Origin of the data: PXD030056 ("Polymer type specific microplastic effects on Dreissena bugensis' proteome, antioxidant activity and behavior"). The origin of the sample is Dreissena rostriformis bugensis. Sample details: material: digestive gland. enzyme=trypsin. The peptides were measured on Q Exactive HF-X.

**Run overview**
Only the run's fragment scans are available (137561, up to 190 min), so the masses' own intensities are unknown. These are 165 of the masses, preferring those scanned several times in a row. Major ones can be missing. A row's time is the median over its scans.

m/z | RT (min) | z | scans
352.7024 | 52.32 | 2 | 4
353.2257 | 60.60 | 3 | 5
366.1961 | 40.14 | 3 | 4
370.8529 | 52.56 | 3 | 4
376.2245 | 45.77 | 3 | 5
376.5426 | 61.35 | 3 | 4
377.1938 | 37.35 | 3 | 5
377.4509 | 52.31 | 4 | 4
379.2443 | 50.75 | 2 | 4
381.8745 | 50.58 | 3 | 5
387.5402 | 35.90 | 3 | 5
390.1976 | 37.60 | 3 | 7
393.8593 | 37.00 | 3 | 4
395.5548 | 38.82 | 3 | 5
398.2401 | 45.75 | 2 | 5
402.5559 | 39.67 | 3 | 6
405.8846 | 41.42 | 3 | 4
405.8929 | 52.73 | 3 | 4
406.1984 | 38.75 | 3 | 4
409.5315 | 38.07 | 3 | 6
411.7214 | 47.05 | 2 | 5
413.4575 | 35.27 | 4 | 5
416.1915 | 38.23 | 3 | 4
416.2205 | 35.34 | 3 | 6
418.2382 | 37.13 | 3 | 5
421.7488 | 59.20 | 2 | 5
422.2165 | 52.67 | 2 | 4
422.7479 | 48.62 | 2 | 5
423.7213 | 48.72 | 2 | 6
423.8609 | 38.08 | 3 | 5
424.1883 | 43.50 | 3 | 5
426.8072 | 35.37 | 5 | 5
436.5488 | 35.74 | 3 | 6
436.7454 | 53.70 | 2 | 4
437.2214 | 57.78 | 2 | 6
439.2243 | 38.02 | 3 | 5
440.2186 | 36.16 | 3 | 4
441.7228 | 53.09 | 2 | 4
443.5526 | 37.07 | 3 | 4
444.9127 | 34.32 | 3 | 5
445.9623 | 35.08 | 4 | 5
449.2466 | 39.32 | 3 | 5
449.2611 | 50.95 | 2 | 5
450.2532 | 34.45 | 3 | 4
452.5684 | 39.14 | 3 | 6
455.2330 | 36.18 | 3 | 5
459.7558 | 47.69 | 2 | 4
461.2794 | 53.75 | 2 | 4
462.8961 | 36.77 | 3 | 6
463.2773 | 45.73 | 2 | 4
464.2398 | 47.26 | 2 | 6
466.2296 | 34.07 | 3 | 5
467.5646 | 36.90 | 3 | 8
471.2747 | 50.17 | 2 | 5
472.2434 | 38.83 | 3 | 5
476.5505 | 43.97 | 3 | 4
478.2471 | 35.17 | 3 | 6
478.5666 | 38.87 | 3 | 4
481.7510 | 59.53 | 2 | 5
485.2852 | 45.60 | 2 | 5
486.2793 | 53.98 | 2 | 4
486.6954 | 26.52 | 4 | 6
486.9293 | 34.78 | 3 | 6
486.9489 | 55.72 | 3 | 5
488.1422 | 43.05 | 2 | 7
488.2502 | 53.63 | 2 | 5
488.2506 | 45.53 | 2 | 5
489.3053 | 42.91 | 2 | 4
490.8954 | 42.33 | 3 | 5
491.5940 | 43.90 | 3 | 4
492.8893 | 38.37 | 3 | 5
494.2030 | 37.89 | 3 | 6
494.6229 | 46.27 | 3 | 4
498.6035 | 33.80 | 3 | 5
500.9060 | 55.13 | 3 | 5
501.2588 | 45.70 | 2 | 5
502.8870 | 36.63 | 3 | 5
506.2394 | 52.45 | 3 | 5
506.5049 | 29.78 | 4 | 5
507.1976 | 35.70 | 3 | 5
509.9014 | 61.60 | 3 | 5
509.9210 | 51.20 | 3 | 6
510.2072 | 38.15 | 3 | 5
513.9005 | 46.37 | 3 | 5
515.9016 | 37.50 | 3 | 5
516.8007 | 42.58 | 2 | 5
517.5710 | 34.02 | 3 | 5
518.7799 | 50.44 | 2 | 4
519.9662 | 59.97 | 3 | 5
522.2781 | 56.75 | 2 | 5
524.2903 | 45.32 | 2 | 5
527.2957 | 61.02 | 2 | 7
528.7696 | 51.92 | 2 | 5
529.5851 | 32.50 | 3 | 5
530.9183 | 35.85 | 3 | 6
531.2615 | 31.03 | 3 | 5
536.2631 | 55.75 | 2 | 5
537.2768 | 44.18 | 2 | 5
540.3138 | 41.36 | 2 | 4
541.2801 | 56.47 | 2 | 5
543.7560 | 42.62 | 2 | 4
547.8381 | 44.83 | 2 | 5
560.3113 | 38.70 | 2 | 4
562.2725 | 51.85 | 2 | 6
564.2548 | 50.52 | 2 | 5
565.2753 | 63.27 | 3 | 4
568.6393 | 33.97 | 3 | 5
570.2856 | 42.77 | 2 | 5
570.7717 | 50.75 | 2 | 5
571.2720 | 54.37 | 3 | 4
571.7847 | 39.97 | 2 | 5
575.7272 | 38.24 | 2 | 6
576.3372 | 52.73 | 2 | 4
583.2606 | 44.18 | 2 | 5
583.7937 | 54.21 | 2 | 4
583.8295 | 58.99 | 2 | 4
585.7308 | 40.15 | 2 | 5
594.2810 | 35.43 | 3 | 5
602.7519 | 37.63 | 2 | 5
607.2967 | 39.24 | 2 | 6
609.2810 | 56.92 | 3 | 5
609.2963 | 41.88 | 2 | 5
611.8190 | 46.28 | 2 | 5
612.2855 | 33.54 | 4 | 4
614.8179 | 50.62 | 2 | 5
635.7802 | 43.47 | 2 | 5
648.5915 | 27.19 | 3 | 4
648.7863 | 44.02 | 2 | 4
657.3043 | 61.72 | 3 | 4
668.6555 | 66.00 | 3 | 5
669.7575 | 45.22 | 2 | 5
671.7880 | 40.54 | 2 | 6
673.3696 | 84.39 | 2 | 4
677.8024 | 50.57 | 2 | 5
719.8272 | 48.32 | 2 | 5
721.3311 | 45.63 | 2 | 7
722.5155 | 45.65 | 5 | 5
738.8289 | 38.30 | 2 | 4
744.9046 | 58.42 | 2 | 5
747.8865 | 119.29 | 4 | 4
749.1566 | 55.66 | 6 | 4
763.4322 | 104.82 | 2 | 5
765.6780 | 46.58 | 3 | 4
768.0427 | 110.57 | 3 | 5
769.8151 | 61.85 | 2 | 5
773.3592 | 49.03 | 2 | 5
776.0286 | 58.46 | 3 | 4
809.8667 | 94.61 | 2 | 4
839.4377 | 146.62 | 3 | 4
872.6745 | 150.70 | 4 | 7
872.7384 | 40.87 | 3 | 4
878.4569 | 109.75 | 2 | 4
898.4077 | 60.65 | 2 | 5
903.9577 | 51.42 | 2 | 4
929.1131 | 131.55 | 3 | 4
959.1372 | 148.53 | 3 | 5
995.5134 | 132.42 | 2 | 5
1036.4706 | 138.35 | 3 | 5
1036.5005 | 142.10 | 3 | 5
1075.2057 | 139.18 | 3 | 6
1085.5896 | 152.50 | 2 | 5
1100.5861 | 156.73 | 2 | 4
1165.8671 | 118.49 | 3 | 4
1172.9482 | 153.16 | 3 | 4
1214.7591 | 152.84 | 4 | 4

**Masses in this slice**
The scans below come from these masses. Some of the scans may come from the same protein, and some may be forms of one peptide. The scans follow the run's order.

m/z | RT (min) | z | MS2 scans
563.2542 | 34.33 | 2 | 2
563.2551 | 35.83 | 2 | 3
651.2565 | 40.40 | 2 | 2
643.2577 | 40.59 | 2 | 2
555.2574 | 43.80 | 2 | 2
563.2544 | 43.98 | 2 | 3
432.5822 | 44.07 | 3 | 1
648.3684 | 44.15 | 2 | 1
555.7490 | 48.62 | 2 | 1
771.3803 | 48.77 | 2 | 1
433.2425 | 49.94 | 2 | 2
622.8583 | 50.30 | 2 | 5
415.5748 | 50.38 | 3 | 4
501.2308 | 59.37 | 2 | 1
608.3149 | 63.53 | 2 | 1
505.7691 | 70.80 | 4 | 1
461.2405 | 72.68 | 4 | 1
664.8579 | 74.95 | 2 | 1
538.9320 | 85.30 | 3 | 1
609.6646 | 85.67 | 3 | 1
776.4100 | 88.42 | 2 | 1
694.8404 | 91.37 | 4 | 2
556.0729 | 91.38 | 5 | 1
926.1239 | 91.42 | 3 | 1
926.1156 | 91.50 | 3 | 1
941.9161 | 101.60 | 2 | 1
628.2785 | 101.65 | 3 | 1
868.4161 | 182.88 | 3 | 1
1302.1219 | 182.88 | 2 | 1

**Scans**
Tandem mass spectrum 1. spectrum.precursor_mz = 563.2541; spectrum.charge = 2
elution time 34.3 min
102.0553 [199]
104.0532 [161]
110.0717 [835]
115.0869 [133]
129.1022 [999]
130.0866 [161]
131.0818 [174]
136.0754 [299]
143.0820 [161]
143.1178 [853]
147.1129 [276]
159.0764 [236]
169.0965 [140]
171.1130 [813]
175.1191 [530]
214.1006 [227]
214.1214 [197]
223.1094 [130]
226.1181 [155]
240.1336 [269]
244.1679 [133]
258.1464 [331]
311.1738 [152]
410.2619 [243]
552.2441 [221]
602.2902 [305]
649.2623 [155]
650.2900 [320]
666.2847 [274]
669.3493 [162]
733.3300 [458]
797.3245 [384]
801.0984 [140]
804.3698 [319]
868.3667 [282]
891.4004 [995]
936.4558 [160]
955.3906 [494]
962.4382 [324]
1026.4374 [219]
Fragment matches:
imm(E): 102.0553
imm(M): 104.0532
internal AS-CO: 131.0818
a2: 143.1178
internal AS: 159.0764
b2: 171.1130
y1: 175.1191
b3-H2O: 240.1336
b3: 258.1464
b4-H2O: 311.1738
y4: 552.2441
y5-CH4SO: 602.2902
y5-NH3: 649.2623
y5: 666.2847
y6-CH4SO: 733.3300
y6: 797.3245
b8: 804.3698
y7: 868.3667
y8-CH4SO: 891.4004
y8: 955.3906
y9-CH4SO: 962.4382
y9: 1026.4374
Putative peptide: VASAMNTEM[Oxidation]R (secure)
From: Protein disulfide-isomerase (DPMN_114495, A0A9D4QRL5, Dreissena polymorpha)

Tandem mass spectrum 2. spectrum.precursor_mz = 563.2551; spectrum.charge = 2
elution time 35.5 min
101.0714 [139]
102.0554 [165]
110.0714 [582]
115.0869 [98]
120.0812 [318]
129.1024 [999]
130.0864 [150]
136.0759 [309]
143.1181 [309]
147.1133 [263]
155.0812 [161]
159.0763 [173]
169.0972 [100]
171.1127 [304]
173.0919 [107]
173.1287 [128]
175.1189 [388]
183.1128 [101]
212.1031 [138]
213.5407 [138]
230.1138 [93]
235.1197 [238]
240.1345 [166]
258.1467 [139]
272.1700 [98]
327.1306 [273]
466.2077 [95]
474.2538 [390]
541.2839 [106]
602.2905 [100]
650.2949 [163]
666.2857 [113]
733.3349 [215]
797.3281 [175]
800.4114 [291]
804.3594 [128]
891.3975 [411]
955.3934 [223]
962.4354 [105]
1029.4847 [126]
Same precursor as scan 1. A modification may sit on another residue here, which would move the fragments between the two sites. Shared peaks include scan 1's b2, b3, y1, y6 and y8.
Fragment matches:
imm(E): 102.0554
a2: 143.1181
b2: 171.1127
y1: 175.1189
internal ASA-H2O: 212.1031
internal ASA: 230.1138
b3-H2O: 240.1345
b3: 258.1467
y5: 650.2949
y6-CH4SO: 733.3349
y6: 797.3281
y8-CH4SO: 891.3975
y8: 955.3934
y9-CH4SO: 962.4354
Putative peptide: VASAM[Oxidation]NTEMR (favoured); else VASAMNTEM[Oxidation]R (outside chance)
The site of the modification is ambiguous.
From: Protein disulfide-isomerase (DPMN_114495, A0A9D4QRL5, Dreissena polymorpha)

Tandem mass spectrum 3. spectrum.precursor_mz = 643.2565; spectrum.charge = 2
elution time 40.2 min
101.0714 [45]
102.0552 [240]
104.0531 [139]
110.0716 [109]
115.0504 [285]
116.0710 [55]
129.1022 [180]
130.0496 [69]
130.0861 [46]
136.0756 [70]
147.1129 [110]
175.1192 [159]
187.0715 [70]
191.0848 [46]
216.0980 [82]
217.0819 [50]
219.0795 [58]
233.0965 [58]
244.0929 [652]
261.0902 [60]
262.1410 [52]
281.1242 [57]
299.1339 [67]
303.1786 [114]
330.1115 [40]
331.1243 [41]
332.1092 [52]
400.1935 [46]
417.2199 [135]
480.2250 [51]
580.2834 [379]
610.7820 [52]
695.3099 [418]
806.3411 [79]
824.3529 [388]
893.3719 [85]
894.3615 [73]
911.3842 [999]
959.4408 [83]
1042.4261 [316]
Fragment matches:
imm(E): 102.0552
imm(M): 104.0531
b2: 115.0504
imm(Y): 136.0756
y1: 175.1192
internal GE: 187.0715
internal MS-CO: 191.0848
a3: 216.0980
internal SE: 217.0819
internal MS: 219.0795
internal EM-CO: 233.0965
b3: 244.0929
internal EM: 261.0902
y3: 303.1786
internal SED: 332.1092
y4-NH3: 400.1935
y4: 417.2199
y5: 580.2834
y6: 695.3099
y7-H2O: 806.3411
y7: 824.3529
y8-H2O: 893.3719
y8-NH3: 894.3615
y8: 911.3842
y9: 1042.4261
Putative peptide: GGEMSEDYNGAR (secure)
From: Protein disulfide-isomerase (DPMN_114495, A0A9D4QRL5, Dreissena polymorpha)

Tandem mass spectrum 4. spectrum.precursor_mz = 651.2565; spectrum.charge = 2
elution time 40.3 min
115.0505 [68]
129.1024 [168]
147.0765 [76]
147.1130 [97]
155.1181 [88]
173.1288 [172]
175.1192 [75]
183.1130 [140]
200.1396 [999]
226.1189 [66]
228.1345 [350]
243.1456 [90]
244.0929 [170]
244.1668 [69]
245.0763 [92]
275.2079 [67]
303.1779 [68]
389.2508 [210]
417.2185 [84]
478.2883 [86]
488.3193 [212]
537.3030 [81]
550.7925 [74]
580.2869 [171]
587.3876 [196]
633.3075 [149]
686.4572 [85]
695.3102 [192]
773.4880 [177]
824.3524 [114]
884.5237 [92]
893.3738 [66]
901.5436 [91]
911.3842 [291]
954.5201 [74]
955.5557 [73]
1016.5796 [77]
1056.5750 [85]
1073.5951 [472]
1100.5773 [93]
Against scan 3, this peptide measures about 16.00 Da heavier. Shared peaks include that scan's b3, y1, y3, y4, y5, y6, y7 and y8.
Fragment matches:
b2: 115.0505
y1: 175.1192
b3: 244.0929
y3: 303.1779
y4: 417.2185
y5: 580.2869
y6: 695.3102
y7: 824.3524
y8-H2O: 893.3738
y8: 911.3842
Putative peptide: GGEM[Oxidation]SEDYNGAR (secure)
From: Protein disulfide-isomerase (DPMN_114495, A0A9D4QRL5, Dreissena polymorpha)
Probably mixed in: NLGDQSVVVNKK, 2+, precursor 650.86. Ions: y1 147.1130, b2 228.1345, y2 275.2079, y3 389.2508, y4 488.3193, y5 587.3876, y6 686.4572, y7 773.4880, y8 901.5436, y9 1016.5796, y10 1073.5951

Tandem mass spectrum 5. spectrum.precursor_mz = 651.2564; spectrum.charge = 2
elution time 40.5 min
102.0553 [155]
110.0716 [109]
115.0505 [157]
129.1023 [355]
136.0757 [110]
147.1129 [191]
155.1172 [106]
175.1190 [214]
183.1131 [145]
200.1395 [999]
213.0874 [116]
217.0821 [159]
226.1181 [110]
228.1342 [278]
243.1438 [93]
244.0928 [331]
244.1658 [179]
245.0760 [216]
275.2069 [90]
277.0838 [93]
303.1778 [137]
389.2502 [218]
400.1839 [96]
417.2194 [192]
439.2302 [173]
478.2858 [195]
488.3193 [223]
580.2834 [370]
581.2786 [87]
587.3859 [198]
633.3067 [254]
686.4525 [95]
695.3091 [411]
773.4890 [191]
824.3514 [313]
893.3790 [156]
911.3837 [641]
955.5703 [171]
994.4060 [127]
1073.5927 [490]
The same precursor as scan 4 and at about the same time. Shared peaks include scan 4's b3, y1, y3, y4, y5, y6, y7 and y8.
Fragment matches:
imm(E): 102.0553
b2: 115.0505
imm(Y): 136.0757
y1: 175.1190
b3: 244.0928
y3: 303.1778
y4: 417.2194
y5: 580.2834
y6: 695.3091
y7: 824.3514
y8-H2O: 893.3790
y8: 911.3837
Putative peptide: GGEM[Oxidation]SEDYNGAR (secure)
From: Protein disulfide-isomerase (DPMN_114495, A0A9D4QRL5, Dreissena polymorpha)
Probably mixed in: NLGDQSVVVNKK, 2+, precursor 650.86. Ions: y1 147.1129, b2 228.1342, y2 275.2069, y3 389.2502, b4 400.1839, y4 488.3193, y5 587.3859, y6 686.4525, y7 773.4890, y10 1073.5927

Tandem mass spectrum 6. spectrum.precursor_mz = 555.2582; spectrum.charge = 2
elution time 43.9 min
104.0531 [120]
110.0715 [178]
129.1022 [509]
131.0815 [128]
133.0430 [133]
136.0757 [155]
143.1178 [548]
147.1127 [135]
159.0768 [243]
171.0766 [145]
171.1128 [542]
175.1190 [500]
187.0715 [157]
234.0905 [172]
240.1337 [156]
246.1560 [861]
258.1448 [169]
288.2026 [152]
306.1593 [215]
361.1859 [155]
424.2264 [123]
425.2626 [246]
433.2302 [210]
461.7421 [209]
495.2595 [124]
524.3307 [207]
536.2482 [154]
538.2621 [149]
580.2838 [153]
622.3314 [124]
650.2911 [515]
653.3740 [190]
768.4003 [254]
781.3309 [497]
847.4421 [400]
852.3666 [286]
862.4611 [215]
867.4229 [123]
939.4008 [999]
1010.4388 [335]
Compared with scan 1, the neutral mass is about 15.99 Da lighter. Recurring here: scan 1's b2, b3 and y1. Moved by the same mass: that scan's y4 to 536.2482, y5 to 650.2911, y6 to 781.3309, y7 to 852.3666, y8 to 939.4008.
Fragment matches:
imm(M): 104.0531
internal AS-CO: 131.0815
a2: 143.1178
internal AS: 159.0768
b2: 171.1128
y1: 175.1190
b3-H2O: 240.1337
b3: 258.1448
y2: 306.1593
y4: 536.2482
y5: 650.2911
y6: 781.3309
y7: 852.3666
y8: 939.4008
y9: 1010.4388
Putative peptide: VASAMNTEMR (secure)
From: Protein disulfide-isomerase (DPMN_114495, A0A9D4QRL5, Dreissena polymorpha)

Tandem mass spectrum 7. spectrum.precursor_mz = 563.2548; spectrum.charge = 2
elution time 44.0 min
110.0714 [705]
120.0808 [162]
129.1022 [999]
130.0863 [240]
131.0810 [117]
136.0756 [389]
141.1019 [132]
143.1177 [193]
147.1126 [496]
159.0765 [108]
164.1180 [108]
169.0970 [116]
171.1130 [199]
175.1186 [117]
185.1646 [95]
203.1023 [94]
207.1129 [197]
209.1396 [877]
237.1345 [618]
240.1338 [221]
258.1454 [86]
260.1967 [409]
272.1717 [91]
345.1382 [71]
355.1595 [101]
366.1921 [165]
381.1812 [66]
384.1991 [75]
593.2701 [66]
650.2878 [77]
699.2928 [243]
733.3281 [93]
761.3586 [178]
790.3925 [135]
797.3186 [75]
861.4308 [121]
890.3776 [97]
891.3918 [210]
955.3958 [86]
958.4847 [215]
The same precursor as scan 1, but 10 min later. A modification may sit on another residue here, which would move the fragments between the two sites. Shared peaks include scan 1's b2, b3, y1, y6 and y8.
Fragment matches:
a2: 143.1177
b2: 171.1130
y1: 175.1186
b3-H2O: 240.1338
b3: 258.1454
y5: 650.2878
y6-CH4SO: 733.3281
y6: 797.3186
y8-CH4SO: 891.3918
y8: 955.3958
Putative peptide: VASAM[Oxidation]NTEMR (probable)
From: Protein disulfide-isomerase (DPMN_114495, A0A9D4QRL5, Dreissena polymorpha)

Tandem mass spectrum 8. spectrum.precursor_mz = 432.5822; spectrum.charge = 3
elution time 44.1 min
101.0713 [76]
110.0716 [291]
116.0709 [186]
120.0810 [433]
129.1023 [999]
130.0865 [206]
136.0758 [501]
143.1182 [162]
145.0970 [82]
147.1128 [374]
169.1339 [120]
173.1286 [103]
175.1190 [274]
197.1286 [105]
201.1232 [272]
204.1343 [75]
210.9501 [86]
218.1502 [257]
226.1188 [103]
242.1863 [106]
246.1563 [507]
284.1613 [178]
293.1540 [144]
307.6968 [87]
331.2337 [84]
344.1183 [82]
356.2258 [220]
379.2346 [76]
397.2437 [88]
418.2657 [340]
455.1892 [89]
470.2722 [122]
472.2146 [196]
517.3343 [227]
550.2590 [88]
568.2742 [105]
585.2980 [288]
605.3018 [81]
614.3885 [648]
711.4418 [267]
Fragment matches:
y1-H2O: 129.1023
y1-NH3: 130.0865
y1: 147.1128
internal PV-CO: 169.1339
internal PV: 197.1286
y2-NH3: 201.1232
y2: 218.1502
b2: 242.1863
internal PVS: 284.1613
b5++: 293.1540
y6++: 307.6968
y3: 331.2337
internal NND: 344.1183
b3: 356.2258
internal PVSL: 397.2437
y4: 418.2657
b4: 470.2722
internal KNND: 472.2146
y5: 517.3343
b5-NH3: 568.2742
b5: 585.2980
y6: 614.3885
y7: 711.4418
Putative peptide: LKNNDPPVSLAK (secure)
From: Protein disulfide-isomerase (DPMN_114495, A0A9D4QRL5, Dreissena polymorpha)

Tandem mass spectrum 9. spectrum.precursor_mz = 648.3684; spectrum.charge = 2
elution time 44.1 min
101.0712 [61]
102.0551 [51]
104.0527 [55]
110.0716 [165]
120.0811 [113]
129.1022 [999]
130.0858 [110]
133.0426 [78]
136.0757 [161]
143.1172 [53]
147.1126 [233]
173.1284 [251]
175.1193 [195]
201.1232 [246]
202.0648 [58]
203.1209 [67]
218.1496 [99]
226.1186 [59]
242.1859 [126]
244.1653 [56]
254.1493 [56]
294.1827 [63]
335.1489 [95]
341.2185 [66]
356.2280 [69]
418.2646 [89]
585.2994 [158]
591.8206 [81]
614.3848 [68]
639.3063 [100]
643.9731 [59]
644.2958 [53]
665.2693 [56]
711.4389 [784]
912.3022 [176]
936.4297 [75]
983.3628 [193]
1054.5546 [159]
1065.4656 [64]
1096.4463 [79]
Same neutral mass as scan 8, in a different charge state and at about the same time. Recurring here: that scan's b2, b3, b5, y1, y2, y4, y6 and y7.
Fragment matches:
y1-H2O: 129.1022
y1-NH3: 130.0858
y1: 147.1126
y2-NH3: 201.1232
y2: 218.1496
b2: 242.1859
internal PPV: 294.1827
b3: 356.2280
y4: 418.2646
b5: 585.2994
y11++: 591.8206
y6: 614.3848
y7: 711.4389
y10: 1054.5546
Putative peptide: LKNNDPPVSLAK (secure)
From: Protein disulfide-isomerase (DPMN_114495, A0A9D4QRL5, Dreissena polymorpha)

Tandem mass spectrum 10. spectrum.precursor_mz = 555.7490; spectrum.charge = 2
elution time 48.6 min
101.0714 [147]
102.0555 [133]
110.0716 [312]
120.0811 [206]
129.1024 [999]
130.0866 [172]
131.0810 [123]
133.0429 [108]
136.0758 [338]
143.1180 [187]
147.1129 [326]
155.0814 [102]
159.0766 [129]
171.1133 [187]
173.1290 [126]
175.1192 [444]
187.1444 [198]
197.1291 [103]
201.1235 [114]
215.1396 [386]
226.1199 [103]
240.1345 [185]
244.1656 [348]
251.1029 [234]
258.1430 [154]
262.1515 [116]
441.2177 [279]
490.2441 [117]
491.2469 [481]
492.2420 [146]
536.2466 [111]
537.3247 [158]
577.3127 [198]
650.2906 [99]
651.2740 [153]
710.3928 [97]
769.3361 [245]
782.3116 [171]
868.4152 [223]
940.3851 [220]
Against scan 6, this peptide measures about 0.98 Da heavier. Recurring here: that scan's b2, b3, y1 and y4. Shifted by that mass: scan 6's y5 to 651.2740, y6 to 782.3116, y8 to 940.3851.
Fragment matches:
imm(E): 102.0555
a2: 143.1180
b2: 171.1133
y1: 175.1192
b3-H2O: 240.1345
b3: 258.1430
y4: 536.2466
y5: 651.2740
y6: 782.3116
y8: 940.3851
Putative peptide: VASAMN[Deamidated]TEMR (probable)
From: Protein disulfide-isomerase (DPMN_114495, A0A9D4QRL5, Dreissena polymorpha)

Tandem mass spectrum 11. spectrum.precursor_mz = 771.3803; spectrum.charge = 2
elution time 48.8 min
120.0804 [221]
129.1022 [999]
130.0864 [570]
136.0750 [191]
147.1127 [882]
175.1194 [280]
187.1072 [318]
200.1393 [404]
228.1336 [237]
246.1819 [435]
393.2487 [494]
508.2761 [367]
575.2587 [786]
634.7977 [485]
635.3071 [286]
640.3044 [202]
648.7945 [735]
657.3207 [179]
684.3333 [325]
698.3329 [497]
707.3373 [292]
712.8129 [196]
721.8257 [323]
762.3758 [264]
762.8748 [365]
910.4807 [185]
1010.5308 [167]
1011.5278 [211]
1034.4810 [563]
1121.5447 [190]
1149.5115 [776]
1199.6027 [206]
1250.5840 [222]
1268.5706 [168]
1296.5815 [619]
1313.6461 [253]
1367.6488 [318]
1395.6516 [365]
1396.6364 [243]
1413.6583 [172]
Fragment matches:
imm(F): 120.0804
y1-H2O: 129.1022
y1-NH3: 130.0864
imm(Y): 136.0750
y1: 147.1127
y2: 246.1819
y3: 393.2487
y4: 508.2761
b10++: 575.2587
b11++: 648.7945
b12++: 698.3329
y12++: 707.3373
precursor-H2O++: 762.3758
precursor-NH3++: 762.8748
b9: 1034.4810
y10: 1121.5447
b10: 1149.5115
y11: 1250.5840
b11: 1296.5815
a12: 1367.6488
b12: 1395.6516
y12-NH3: 1396.6364
y12: 1413.6583
Putative peptide: KYEGGREVDDFVK (secure)
From: Protein disulfide-isomerase (DPMN_114495, A0A9D4QRL5, Dreissena polymorpha)

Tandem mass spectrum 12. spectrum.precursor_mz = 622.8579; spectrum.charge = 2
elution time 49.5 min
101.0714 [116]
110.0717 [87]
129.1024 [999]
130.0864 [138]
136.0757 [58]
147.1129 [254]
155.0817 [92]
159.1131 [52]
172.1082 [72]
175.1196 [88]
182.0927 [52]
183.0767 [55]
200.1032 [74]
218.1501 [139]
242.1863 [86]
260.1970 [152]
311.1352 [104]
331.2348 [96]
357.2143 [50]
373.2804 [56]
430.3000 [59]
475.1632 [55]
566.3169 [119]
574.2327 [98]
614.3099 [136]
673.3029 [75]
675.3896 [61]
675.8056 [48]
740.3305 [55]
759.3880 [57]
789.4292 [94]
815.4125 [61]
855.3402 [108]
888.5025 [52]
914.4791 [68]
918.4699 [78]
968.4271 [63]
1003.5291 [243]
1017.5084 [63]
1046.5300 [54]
Fragment matches:
y1-H2O: 129.1024
y1-NH3: 130.0864
y1: 147.1129
y2: 218.1501
b2: 242.1863
y3: 331.2348
b3: 357.2143
y4: 430.3000
internal DE[Methyl]SE: 475.1632
y10++: 566.3169
b7: 815.4125
y8: 888.5025
b8: 914.4791
y9: 1003.5291
Putative peptide: LKDE[Methyl]SEVVIAK (uncertain); else LKDESE[Methyl]VVIAK (uncertain)
The site of the modification is ambiguous.
From: Protein disulfide-isomerase (DPMN_114495, A0A9D4QRL5, Dreissena polymorpha)

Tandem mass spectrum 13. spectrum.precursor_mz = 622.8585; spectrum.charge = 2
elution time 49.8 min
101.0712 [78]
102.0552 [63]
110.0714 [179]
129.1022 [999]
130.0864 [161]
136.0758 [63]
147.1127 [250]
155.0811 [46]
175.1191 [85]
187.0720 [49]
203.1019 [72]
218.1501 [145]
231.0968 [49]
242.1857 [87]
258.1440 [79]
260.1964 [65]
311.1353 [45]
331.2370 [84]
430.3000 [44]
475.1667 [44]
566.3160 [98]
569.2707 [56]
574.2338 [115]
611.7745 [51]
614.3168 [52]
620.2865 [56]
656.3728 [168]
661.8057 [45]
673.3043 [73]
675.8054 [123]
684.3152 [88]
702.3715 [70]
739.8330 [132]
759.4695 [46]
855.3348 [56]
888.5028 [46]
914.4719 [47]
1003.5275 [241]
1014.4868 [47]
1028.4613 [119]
Fragment matches:
imm(E): 102.0552
y1-H2O: 129.1022
y1-NH3: 130.0864
y1: 147.1127
y2: 218.1501
b2: 242.1857
y3: 331.2370
y4: 430.3000
internal DESE[Methyl]: 475.1667
y10++: 566.3160
y7: 759.4695
y8: 888.5028
b8: 914.4719
y9: 1003.5275
Putative peptide: LKDESE[Methyl]VVIAK (favoured); else LKDE[Methyl]SEVVIAK (outside chance)
The site of the modification is ambiguous.
From: Protein disulfide-isomerase (DPMN_114495, A0A9D4QRL5, Dreissena polymorpha)

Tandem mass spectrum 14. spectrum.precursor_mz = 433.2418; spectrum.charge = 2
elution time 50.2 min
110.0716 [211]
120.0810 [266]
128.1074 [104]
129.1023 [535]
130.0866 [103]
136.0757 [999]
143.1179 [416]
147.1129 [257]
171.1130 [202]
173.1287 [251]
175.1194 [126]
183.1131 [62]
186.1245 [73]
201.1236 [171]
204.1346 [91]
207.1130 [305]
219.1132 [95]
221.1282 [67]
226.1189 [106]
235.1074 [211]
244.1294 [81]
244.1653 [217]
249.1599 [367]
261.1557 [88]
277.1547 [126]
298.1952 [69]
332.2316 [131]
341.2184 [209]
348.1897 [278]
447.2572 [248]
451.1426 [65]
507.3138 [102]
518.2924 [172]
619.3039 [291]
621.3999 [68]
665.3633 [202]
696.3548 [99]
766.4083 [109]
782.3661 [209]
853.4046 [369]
Fragment matches:
imm(F): 120.0810
y1-H2O: 129.1023
y1-NH3: 130.0866
y1: 147.1129
a2: 173.1287
b2-H2O: 183.1131
b2: 201.1236
y2-NH3: 244.1294
y2: 261.1557
b3: 348.1897
y4: 447.2572
b5: 518.2924
y6: 665.3633
y7: 766.4083
Putative peptide: VTFAVSNK (secure)
From: Protein disulfide-isomerase (DPMN_114495, A0A9D4QRL5, Dreissena polymorpha)

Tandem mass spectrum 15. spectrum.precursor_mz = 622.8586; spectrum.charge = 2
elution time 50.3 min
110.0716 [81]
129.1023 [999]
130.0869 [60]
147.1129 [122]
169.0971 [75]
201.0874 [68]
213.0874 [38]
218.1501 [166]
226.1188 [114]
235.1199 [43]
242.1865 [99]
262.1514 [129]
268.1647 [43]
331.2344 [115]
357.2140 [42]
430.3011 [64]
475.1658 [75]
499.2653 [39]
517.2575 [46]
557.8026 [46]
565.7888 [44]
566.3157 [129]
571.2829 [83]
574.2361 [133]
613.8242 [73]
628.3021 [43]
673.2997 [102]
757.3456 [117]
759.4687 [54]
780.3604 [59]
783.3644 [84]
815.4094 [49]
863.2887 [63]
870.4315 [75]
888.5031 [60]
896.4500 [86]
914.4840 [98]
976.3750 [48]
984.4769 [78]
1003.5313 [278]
Fragment matches:
y1-H2O: 129.1023
y1-NH3: 130.0869
y1: 147.1129
y2: 218.1501
b2: 242.1865
y3: 331.2344
b3: 357.2140
y4: 430.3011
internal DESE[Methyl]: 475.1658
y10-NH3++: 557.8026
y10++: 566.3157
y7: 759.4687
b7: 815.4094
y8: 888.5031
b8: 914.4840
y9: 1003.5313
Putative peptide: LKDESE[Methyl]VVIAK (favoured); else LKDE[Methyl]SEVVIAK (outside chance)
The site of the modification is ambiguous.
From: Protein disulfide-isomerase (DPMN_114495, A0A9D4QRL5, Dreissena polymorpha)

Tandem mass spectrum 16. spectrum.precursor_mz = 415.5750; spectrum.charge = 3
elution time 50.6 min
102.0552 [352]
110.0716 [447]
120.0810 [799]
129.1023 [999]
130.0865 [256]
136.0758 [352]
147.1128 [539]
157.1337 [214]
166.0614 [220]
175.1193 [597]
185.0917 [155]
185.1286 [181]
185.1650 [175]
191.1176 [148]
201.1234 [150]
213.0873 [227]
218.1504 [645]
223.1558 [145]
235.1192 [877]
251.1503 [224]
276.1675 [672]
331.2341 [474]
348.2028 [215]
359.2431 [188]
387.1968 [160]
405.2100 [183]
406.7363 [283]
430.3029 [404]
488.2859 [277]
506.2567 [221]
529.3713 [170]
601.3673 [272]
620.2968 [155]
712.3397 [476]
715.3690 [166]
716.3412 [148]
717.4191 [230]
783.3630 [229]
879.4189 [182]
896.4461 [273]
Fragment matches:
imm(E): 102.0552
y1-H2O: 129.1023
y1-NH3: 130.0865
y1: 147.1128
y2-NH3: 201.1234
y2: 218.1504
y3: 331.2341
y4: 430.3029
y5: 529.3713
b6: 716.3412
Putative peptide: LKD[Methyl]ESEVVIAK (outside chance); else LKDE[Methyl]SEVVIAK (outside chance); else LKDESE[Methyl]VVIAK (outside chance); else LK[Methyl]DESEVVIAK (outside chance)
The site of the modification is ambiguous.
From: Protein disulfide-isomerase (DPMN_114495, A0A9D4QRL5, Dreissena polymorpha)

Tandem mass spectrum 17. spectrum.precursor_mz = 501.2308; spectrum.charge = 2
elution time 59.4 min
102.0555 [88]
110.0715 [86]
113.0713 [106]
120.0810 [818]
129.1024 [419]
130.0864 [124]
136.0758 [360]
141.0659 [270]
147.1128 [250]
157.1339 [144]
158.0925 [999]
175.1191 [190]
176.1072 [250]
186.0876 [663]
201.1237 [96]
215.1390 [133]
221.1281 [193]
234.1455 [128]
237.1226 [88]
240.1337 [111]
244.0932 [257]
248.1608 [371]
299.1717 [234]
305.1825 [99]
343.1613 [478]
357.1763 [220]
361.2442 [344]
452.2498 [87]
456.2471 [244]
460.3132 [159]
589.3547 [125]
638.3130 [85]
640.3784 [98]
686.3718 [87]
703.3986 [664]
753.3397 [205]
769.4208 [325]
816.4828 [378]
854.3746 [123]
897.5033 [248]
Fragment matches:
imm(F): 120.0810
y1-H2O: 129.1024
y1-NH3: 130.0864
y1: 147.1128
a2: 221.1281
y2: 234.1455
y3: 305.1825
y4: 452.2498
y6: 638.3130
y7: 753.3397
Putative peptide: FTDADFASK (secure)
From: Protein disulfide-isomerase (DPMN_114495, A0A9D4QRL5, Dreissena polymorpha)

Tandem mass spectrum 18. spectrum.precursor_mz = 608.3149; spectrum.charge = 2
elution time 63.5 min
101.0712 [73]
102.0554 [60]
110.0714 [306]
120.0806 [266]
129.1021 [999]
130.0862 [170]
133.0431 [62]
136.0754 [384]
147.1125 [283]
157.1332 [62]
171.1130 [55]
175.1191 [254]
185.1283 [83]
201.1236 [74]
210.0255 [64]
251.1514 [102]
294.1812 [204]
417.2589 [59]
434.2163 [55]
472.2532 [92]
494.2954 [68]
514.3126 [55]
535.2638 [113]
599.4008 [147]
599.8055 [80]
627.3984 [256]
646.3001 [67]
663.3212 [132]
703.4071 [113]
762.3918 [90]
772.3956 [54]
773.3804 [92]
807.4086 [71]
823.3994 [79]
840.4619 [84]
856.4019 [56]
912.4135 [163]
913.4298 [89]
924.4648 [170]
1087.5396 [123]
Fragment matches:
imm(F): 120.0806
y1-H2O: 129.1021
y1-NH3: 130.0862
imm(Y): 136.0754
y1: 147.1125
y2: 294.1812
y4: 494.2954
b9++: 535.2638
precursor-NH3++: 599.8055
y8: 924.4648
y9: 1087.5396
Putative peptide: KYTDDVTVFK (secure)
From: Protein disulfide-isomerase (DPMN_114495, A0A9D4QRL5, Dreissena polymorpha)

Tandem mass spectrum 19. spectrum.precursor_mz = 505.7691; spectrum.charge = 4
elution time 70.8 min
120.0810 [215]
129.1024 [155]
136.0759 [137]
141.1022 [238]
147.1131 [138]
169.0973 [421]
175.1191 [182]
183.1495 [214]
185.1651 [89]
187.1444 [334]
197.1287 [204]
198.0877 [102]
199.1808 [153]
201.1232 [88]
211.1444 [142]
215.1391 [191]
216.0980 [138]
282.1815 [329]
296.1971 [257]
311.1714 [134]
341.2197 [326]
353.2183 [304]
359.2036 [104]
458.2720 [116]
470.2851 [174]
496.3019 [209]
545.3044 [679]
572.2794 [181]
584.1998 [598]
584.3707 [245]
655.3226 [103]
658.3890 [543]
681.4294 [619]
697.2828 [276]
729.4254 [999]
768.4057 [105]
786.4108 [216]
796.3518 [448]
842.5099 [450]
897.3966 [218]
Fragment matches: nothing assigned
Putative peptide: unidentified

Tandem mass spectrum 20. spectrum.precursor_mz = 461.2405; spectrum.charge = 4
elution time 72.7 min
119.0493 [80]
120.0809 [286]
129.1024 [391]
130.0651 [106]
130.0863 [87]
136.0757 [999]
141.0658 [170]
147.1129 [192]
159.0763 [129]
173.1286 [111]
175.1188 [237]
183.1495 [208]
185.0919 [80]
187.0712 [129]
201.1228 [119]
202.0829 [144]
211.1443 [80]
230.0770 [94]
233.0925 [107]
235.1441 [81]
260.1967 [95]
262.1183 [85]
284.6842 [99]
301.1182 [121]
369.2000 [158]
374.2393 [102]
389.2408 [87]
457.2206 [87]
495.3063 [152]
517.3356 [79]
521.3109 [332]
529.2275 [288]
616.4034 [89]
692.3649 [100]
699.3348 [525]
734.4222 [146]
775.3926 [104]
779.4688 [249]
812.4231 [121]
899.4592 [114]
Fragment matches:
y1: 175.1188
b2-NH3: 211.1443
y3: 369.2000
y4: 529.2275
y6: 699.3348
y7: 812.4231
y8: 899.4592
Putative peptide: VKNWITSNSLGLC[Carbamidomethyl]GHR (probable)
From: Protein disulfide-isomerase (DPMN_114495, A0A9D4QRL5, Dreissena polymorpha)

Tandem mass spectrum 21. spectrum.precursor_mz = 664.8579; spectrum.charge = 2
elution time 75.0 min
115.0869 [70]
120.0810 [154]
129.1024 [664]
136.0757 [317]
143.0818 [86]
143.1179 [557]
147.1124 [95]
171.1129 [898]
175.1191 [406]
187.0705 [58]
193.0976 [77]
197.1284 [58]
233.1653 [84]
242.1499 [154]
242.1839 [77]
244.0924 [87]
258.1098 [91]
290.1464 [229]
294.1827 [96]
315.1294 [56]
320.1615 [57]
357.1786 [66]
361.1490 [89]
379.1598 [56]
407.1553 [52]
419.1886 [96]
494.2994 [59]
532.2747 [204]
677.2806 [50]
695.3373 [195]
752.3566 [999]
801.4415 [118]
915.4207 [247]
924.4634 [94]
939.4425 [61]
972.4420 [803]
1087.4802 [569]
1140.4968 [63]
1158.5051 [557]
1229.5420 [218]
Compared with scan 18, this peptide measures about 113.09 Da heavier. The peaks in common include scan 18's y1, y2, y4 and y8.
Fragment matches:
imm(F): 120.0810
y1-H2O: 129.1024
imm(Y): 136.0757
y1: 147.1124
b2: 242.1839
y2: 294.1827
y4: 494.2994
y8: 924.4634
Putative peptide: LKYTDDVTVFK (probable)
From: Protein disulfide-isomerase (DPMN_114495, A0A9D4QRL5, Dreissena polymorpha)

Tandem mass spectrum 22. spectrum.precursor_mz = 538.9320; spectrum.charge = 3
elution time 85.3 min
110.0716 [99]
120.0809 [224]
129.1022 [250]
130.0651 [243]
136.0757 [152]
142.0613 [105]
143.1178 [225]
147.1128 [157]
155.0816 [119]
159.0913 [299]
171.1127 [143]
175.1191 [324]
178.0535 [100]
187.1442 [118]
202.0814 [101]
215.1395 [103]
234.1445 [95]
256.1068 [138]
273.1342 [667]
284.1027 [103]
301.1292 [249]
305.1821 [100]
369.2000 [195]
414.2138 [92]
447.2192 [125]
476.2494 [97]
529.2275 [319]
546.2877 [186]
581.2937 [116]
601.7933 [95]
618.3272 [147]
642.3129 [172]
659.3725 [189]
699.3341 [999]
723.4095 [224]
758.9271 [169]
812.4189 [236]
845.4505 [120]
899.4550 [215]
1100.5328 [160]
Against scan 20, this peptide measures about 227.16 Da lighter. Recurring here: that scan's y1, y3, y4, y6, y7 and y8.
Fragment matches:
imm(H): 110.0716
internal LG-CO: 143.1178
imm(W): 159.0913
internal LG: 171.1127
y1: 175.1191
internal IT-CO: 187.1442
internal SN: 202.0814
internal IT: 215.1395
a2: 273.1342
b2-NH3: 284.1027
b2: 301.1292
y3: 369.2000
b3: 414.2138
y4: 529.2275
y5: 642.3129
y6: 699.3341
y7: 812.4189
y8: 899.4550
y10: 1100.5328
Putative peptide: NWITSNSLGLC[Carbamidomethyl]GHR (secure)
From: Protein disulfide-isomerase (DPMN_114495, A0A9D4QRL5, Dreissena polymorpha)

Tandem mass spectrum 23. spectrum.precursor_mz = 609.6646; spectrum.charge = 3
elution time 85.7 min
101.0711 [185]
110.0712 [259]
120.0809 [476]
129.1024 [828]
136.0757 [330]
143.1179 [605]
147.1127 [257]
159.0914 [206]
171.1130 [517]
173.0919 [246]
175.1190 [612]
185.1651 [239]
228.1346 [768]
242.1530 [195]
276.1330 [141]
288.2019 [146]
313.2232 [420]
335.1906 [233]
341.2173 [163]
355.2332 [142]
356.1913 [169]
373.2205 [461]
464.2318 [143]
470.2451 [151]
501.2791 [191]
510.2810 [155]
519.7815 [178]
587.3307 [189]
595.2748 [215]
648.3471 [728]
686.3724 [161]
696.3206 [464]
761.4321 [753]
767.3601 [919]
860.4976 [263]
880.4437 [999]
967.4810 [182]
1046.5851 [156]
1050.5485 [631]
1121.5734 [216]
Fragment matches:
imm(Q): 101.0711
imm(F): 120.0809
imm(Y): 136.0757
y1: 175.1190
y3-NH3: 356.1913
y3: 373.2205
y4: 501.2791
y5: 648.3471
y6: 761.4321
y7: 860.4976
b8: 967.4810
Putative peptide: KFGYKDDIVLFQPTR (probable)
From: Protein disulfide-isomerase (DPMN_114495, A0A9D4QRL5, Dreissena polymorpha)

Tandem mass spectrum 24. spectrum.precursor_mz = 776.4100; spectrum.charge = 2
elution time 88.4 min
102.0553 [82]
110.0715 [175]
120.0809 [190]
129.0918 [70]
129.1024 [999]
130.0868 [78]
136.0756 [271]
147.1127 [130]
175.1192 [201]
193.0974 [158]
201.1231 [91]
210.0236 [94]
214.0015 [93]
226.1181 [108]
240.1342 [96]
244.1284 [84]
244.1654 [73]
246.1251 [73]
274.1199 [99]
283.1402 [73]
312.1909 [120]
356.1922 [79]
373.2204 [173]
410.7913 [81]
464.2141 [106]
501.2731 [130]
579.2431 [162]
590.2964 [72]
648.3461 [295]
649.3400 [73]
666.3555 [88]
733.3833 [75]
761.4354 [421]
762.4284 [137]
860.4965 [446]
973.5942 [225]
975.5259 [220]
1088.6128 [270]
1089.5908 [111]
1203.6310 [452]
Compared with scan 23, the neutral mass is about 275.17 Da lighter. Shared peaks include that scan's y1, y3, y4, y5, y6 and y7.
Fragment matches:
imm(F): 120.0809
imm(Y): 136.0756
y1: 175.1192
a2: 193.0974
internal QP: 226.1181
internal KD: 244.1284
y3-NH3: 356.1922
y3: 373.2204
b4: 464.2141
y4: 501.2731
b5: 579.2431
b10++: 590.2964
y5: 648.3461
y6: 761.4354
y7: 860.4965
y8: 973.5942
y9: 1088.6128
y10: 1203.6310
Putative peptide: GYKDDIVLFQPTR (secure)
From: Protein disulfide-isomerase (DPMN_114495, A0A9D4QRL5, Dreissena polymorpha)

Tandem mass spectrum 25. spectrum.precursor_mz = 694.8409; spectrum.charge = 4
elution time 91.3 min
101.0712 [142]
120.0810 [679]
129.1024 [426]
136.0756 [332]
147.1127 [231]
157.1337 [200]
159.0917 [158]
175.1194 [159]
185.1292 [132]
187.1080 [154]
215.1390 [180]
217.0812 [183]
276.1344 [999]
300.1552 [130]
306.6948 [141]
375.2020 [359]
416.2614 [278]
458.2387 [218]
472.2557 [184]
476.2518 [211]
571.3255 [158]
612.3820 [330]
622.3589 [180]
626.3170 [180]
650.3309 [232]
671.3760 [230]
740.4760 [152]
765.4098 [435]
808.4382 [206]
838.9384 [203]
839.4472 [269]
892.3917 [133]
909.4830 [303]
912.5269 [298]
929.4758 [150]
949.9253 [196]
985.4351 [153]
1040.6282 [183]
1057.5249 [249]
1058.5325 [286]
Fragment matches:
imm(F): 120.0810
y1: 175.1194
y6++: 306.6948
y4: 416.2614
y6: 612.3820
y13++: 671.3760
y7: 740.4760
y15++: 765.4098
y16++: 838.9384
y16++ M+1: 839.4472
y9: 912.5269
y10: 1040.6282
Putative peptide: NDFNHELTEFGMDSVKGDKPVVAAR (probable)
From: Protein disulfide-isomerase (DPMN_114495, A0A9D4QRL5, Dreissena polymorpha)
Probably mixed in: SEVRPTTTGQLTWYQALK, 3+, precursor 693.70. Ions: y1 147.1127, b2 217.0812, y5 622.3589, y6 808.4382, y7 909.4830, b10 1057.5249

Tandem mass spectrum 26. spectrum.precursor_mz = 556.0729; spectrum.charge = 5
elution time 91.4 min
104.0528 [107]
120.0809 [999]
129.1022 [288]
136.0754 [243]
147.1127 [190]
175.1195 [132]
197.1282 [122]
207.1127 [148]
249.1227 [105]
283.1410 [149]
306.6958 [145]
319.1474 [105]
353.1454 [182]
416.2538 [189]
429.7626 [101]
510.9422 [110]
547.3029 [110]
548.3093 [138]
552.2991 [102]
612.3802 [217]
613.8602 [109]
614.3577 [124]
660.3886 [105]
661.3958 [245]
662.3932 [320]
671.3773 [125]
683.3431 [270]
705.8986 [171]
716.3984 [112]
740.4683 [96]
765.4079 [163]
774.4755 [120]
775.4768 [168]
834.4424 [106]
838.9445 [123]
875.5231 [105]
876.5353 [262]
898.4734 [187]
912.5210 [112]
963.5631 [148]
Same neutral mass as scan 25, at another charge and at about the same time. The peaks in common include that scan's y4, y6, y6++, y7, y9, y13++, y15++ and y16++.
Fragment matches:
imm(M): 104.0528
imm(F): 120.0809
y1: 175.1195
y6++: 306.6958
y4: 416.2538
y6: 612.3802
y12++: 613.8602
y12++ M+1: 614.3577
y13++: 671.3773
y7: 740.4683
y15++: 765.4079
y16++: 838.9445
y9: 912.5210
Putative peptide: NDFNHELTEFGMDSVKGDKPVVAAR (probable)
From: Protein disulfide-isomerase (DPMN_114495, A0A9D4QRL5, Dreissena polymorpha)

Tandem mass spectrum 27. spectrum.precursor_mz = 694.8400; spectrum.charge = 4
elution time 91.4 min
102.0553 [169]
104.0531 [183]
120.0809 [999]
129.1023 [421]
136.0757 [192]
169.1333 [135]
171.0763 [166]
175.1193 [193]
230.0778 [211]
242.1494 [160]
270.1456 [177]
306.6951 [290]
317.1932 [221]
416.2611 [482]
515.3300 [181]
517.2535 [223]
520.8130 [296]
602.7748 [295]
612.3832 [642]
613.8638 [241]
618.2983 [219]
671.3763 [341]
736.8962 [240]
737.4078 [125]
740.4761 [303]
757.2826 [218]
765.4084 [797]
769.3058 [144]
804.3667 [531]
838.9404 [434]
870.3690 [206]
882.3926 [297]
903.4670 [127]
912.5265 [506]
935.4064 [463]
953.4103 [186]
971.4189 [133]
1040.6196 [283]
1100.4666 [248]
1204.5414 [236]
Same neutral mass as scan 26, in a different charge state and at about the same time. The peaks in common include that scan's y6, y6++, y7, y9, y12++, y13++, y15++ and y16++.
Fragment matches:
imm(E): 102.0553
imm(M): 104.0531
imm(F): 120.0809
y1: 175.1193
b2: 230.0778
internal VAA: 242.1494
y6++: 306.6951
y3: 317.1932
y4: 416.2611
y5: 515.3300
y10++: 520.8130
y6: 612.3832
y12++: 613.8638
y13++: 671.3763
y14++: 736.8962
y7: 740.4761
b6: 757.2826
y15++: 765.4084
y16++: 838.9404
b7: 870.3690
y17++: 903.4670
y9: 912.5265
b8-H2O: 953.4103
b8: 971.4189
y10: 1040.6196
b9: 1100.4666
Putative peptide: NDFNHELTEFGMDSVKGDKPVVAAR (secure)
From: Protein disulfide-isomerase (DPMN_114495, A0A9D4QRL5, Dreissena polymorpha)

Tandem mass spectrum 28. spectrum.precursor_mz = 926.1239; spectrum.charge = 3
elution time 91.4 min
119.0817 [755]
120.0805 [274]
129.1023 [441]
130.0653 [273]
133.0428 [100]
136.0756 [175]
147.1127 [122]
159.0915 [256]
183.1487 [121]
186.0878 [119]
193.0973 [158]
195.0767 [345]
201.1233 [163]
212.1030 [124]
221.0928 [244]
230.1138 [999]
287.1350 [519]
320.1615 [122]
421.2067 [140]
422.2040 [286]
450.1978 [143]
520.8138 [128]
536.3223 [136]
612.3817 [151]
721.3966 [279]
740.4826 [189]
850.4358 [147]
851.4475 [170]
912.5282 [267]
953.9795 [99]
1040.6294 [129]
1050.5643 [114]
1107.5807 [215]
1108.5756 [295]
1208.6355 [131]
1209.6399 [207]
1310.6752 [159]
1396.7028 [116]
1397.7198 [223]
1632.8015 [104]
Same neutral mass as scan 25, at another charge and at about the same time. Shared peaks include that scan's y6, y7, y9 and y10.
Fragment matches:
imm(F): 120.0805
y10++: 520.8138
y6: 612.3817
y7: 740.4826
y9: 912.5282
y18++: 953.9795
y10: 1040.6294
Putative peptide: NDFNHELTEFGMDSVKGDKPVVAAR (uncertain)
From: Protein disulfide-isomerase (DPMN_114495, A0A9D4QRL5, Dreissena polymorpha), if the peptide is right

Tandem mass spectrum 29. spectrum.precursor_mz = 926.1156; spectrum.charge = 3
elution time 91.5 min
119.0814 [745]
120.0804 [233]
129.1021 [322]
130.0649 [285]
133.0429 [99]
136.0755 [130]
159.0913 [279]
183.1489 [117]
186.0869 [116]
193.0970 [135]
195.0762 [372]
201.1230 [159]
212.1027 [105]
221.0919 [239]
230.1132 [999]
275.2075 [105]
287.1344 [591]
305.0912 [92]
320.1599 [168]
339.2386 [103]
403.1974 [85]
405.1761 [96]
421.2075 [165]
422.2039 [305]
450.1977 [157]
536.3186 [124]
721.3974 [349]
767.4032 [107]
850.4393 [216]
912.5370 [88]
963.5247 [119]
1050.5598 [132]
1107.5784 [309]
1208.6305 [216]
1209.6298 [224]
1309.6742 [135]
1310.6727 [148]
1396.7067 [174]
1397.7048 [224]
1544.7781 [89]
Fragment matches:
imm(F): 120.0804
y9: 912.5370
Putative peptide: NDFNHELTEFGMDSVKGDKPVVAAR (uncertain)
From: Protein disulfide-isomerase (DPMN_114495, A0A9D4QRL5, Dreissena polymorpha), if the peptide is right

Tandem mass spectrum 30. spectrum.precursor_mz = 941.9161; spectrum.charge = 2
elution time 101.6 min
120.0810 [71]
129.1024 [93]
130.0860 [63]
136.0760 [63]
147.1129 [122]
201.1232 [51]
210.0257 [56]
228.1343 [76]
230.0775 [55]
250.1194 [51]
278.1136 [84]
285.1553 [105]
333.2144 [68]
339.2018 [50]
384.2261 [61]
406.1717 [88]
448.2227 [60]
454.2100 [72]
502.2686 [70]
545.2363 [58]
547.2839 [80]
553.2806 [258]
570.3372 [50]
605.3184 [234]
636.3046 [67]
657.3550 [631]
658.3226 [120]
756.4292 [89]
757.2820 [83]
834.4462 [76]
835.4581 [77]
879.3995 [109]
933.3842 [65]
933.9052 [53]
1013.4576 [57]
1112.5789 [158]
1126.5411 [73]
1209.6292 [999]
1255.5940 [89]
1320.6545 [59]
Fragment matches:
imm(F): 120.0810
y1-H2O: 129.1024
y1-NH3: 130.0860
y1: 147.1129
b2: 230.0775
y3: 333.2144
y6: 636.3046
b6: 757.2820
y9: 1013.4576
y10: 1126.5411
y11: 1255.5940
Putative peptide: NDFNHELTEFGMDSVK (probable)
From: Protein disulfide-isomerase (DPMN_114495, A0A9D4QRL5, Dreissena polymorpha)
Probably mixed in: VGINYQPPC[Carbamidomethyl]VVPGGDLAK, 2+, precursor 942.49. Ions: b4 384.2261, b5 547.2839, y7 657.3550, y8 756.4292, y11 1112.5789, y12 1209.6292

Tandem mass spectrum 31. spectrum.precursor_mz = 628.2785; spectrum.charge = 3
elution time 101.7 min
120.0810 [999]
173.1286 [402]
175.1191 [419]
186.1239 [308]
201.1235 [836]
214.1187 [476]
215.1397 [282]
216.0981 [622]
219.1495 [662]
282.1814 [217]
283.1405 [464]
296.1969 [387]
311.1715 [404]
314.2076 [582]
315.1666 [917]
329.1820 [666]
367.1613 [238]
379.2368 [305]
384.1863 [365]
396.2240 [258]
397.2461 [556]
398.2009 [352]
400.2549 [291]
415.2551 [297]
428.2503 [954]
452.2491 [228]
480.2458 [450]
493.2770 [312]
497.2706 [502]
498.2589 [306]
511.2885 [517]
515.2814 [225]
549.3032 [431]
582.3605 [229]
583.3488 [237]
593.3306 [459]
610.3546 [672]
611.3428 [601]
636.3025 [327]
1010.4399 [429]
Fragment matches:
imm(F): 120.0810
y6: 636.3025
Putative peptide: NDFNHELTEFGMDSVK (uncertain)
From: Protein disulfide-isomerase (DPMN_114495, A0A9D4QRL5, Dreissena polymorpha), if the peptide is right

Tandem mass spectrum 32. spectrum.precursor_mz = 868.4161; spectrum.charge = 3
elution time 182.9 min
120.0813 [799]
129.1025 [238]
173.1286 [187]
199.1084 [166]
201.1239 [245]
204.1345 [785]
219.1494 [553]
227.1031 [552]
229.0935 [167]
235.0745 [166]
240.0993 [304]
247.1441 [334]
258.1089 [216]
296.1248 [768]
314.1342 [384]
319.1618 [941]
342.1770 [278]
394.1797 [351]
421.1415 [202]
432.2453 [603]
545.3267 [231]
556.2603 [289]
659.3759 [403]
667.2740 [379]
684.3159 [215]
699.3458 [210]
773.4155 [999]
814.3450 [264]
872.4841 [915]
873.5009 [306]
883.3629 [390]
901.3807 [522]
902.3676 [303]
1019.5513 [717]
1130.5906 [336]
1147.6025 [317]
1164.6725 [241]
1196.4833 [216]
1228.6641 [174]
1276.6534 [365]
Fragment matches:
imm(F): 120.0813
y1-H2O: 129.1025
internal SL-CO: 173.1286
internal PE-CO: 199.1084
internal SL: 201.1239
y2: 204.1345
a2: 219.1494
internal PE: 227.1031
internal NN: 229.0935
internal M[Oxidation]S: 235.0745
internal EQ-H2O: 240.0993
b2: 247.1441
internal EQ: 258.1089
internal SPE-H2O: 296.1248
internal SPE: 314.1342
y3: 319.1618
internal NNL: 342.1770
b3: 394.1797
internal M[Oxidation]SGE: 421.1415
y4: 432.2453
y5: 545.3267
internal PESLE: 556.2603
y6: 659.3759
b6: 667.2740
internal PESLEQ: 684.3159
y7: 773.4155
b7: 814.3450
y8: 872.4841
b8-H2O: 883.3629
b8: 901.3807
y9: 1019.5513
y10-NH3: 1130.5906
y10: 1147.6025
b11-H2O: 1196.4833
y11: 1276.6534
Putative peptide: FVM[Oxidation]SGEFSPESLEQFVNNLLN[Deamidated]GK (secure)
From: Protein disulfide-isomerase (DPMN_114495, A0A9D4QRL5, Dreissena polymorpha)

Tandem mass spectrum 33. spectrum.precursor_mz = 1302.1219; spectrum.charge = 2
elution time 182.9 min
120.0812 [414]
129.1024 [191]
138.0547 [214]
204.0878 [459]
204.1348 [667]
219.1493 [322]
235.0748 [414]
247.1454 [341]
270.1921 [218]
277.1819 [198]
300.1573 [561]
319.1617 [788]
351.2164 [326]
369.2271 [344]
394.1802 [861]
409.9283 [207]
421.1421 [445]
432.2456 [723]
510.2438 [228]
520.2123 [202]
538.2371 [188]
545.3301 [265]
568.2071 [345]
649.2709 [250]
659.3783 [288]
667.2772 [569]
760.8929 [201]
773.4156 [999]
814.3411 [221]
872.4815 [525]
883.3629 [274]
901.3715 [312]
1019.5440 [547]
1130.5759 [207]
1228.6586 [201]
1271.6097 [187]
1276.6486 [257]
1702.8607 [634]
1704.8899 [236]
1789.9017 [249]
The same neutral mass as scan 32, in a different charge state and at about the same time. Shared peaks include that scan's y3, y4, y5, y6, y7, y8, y9 and y11.
Fragment matches:
imm(F): 120.0812
y1-H2O: 129.1024
y2: 204.1348
a2: 219.1493
internal M[Oxidation]S: 235.0748
b2: 247.1454
y3: 319.1617
b3: 394.1802
internal M[Oxidation]SGE: 421.1421
y4: 432.2456
b5-H2O: 520.2123
b5: 538.2371
y5: 545.3301
b6-H2O: 649.2709
y6: 659.3783
b6: 667.2772
y7: 773.4156
b7: 814.3411
y8: 872.4815
b8-H2O: 883.3629
b8: 901.3715
y9: 1019.5440
y10-NH3: 1130.5759
y11: 1276.6486
y15: 1702.8607
y16: 1789.9017
Putative peptide: FVM[Oxidation]SGEFSPESLEQFVNNLLN[Deamidated]GK (secure)
From: Protein disulfide-isomerase (DPMN_114495, A0A9D4QRL5, Dreissena polymorpha)

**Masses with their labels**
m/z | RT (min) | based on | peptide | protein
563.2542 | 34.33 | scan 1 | VASAMNTEM[Oxidation]R | Protein disulfide-isomerase (A0A9D4QRL5)
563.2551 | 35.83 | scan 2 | VASAM[Oxidation]NTEMR (site uncertain) | Protein disulfide-isomerase (A0A9D4QRL5)
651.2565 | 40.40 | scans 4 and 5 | GGEM[Oxidation]SEDYNGAR | Protein disulfide-isomerase (A0A9D4QRL5)
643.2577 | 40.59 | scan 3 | GGEMSEDYNGAR | Protein disulfide-isomerase (A0A9D4QRL5)
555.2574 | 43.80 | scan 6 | VASAMNTEMR | Protein disulfide-isomerase (A0A9D4QRL5)
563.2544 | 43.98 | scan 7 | VASAM[Oxidation]NTEMR | Protein disulfide-isomerase (A0A9D4QRL5)
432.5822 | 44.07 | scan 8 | LKNNDPPVSLAK | Protein disulfide-isomerase (A0A9D4QRL5)
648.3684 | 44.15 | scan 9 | LKNNDPPVSLAK | Protein disulfide-isomerase (A0A9D4QRL5)
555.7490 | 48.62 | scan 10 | VASAMN[Deamidated]TEMR | Protein disulfide-isomerase (A0A9D4QRL5)
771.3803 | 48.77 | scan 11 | KYEGGREVDDFVK | Protein disulfide-isomerase (A0A9D4QRL5)
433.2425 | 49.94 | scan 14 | VTFAVSNK | Protein disulfide-isomerase (A0A9D4QRL5)
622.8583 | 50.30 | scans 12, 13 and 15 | LKDESE[Methyl]VVIAK (site uncertain) | Protein disulfide-isomerase (A0A9D4QRL5)
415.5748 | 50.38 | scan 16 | LKD[Methyl]ESEVVIAK (site uncertain) | Protein disulfide-isomerase (A0A9D4QRL5)
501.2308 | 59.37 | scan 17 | FTDADFASK | Protein disulfide-isomerase (A0A9D4QRL5)
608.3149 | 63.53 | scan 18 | KYTDDVTVFK | Protein disulfide-isomerase (A0A9D4QRL5)
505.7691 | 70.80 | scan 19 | unknown | -
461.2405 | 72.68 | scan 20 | VKNWITSNSLGLC[Carbamidomethyl]GHR | Protein disulfide-isomerase (A0A9D4QRL5)
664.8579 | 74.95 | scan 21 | LKYTDDVTVFK | Protein disulfide-isomerase (A0A9D4QRL5)
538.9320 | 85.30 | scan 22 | NWITSNSLGLC[Carbamidomethyl]GHR | Protein disulfide-isomerase (A0A9D4QRL5)
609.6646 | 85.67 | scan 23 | KFGYKDDIVLFQPTR | Protein disulfide-isomerase (A0A9D4QRL5)
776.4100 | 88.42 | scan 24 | GYKDDIVLFQPTR | Protein disulfide-isomerase (A0A9D4QRL5)
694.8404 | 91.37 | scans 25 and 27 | NDFNHELTEFGMDSVKGDKPVVAAR | Protein disulfide-isomerase (A0A9D4QRL5)
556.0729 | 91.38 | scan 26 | NDFNHELTEFGMDSVKGDKPVVAAR | Protein disulfide-isomerase (A0A9D4QRL5)
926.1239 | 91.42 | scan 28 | NDFNHELTEFGMDSVKGDKPVVAAR (uncertain) | Protein disulfide-isomerase (A0A9D4QRL5), if the peptide is right
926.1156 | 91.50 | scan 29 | NDFNHELTEFGMDSVKGDKPVVAAR (uncertain) | Protein disulfide-isomerase (A0A9D4QRL5), if the peptide is right
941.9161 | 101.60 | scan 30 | NDFNHELTEFGMDSVK | Protein disulfide-isomerase (A0A9D4QRL5)
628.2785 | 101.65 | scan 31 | NDFNHELTEFGMDSVK (uncertain) | Protein disulfide-isomerase (A0A9D4QRL5), if the peptide is right
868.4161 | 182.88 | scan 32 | FVM[Oxidation]SGEFSPESLEQFVNNLLN[Deamidated]GK | Protein disulfide-isomerase (A0A9D4QRL5)
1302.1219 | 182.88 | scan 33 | FVM[Oxidation]SGEFSPESLEQFVNNLLN[Deamidated]GK | Protein disulfide-isomerase (A0A9D4QRL5)

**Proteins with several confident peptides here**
- Scans 1, 2, 3, 4, 5, 6, 7, 8, 9, 10, 11, 12, 13, 14, 15, 16, 17, 18, 20, 21, 22, 23, 24, 25, 26, 27, 30, 32 and 33: 16 peptides of Protein disulfide-isomerase (DPMN_114495, A0A9D4QRL5, Dreissena polymorpha). These scans cover residues 22-30, 63-74, 100-111, 165-174, 186-200, 210-236, 285-317, 324-346, 408-418 and 449-461 of its 488 residues. Scans 28, 29 and 31 may belong here too.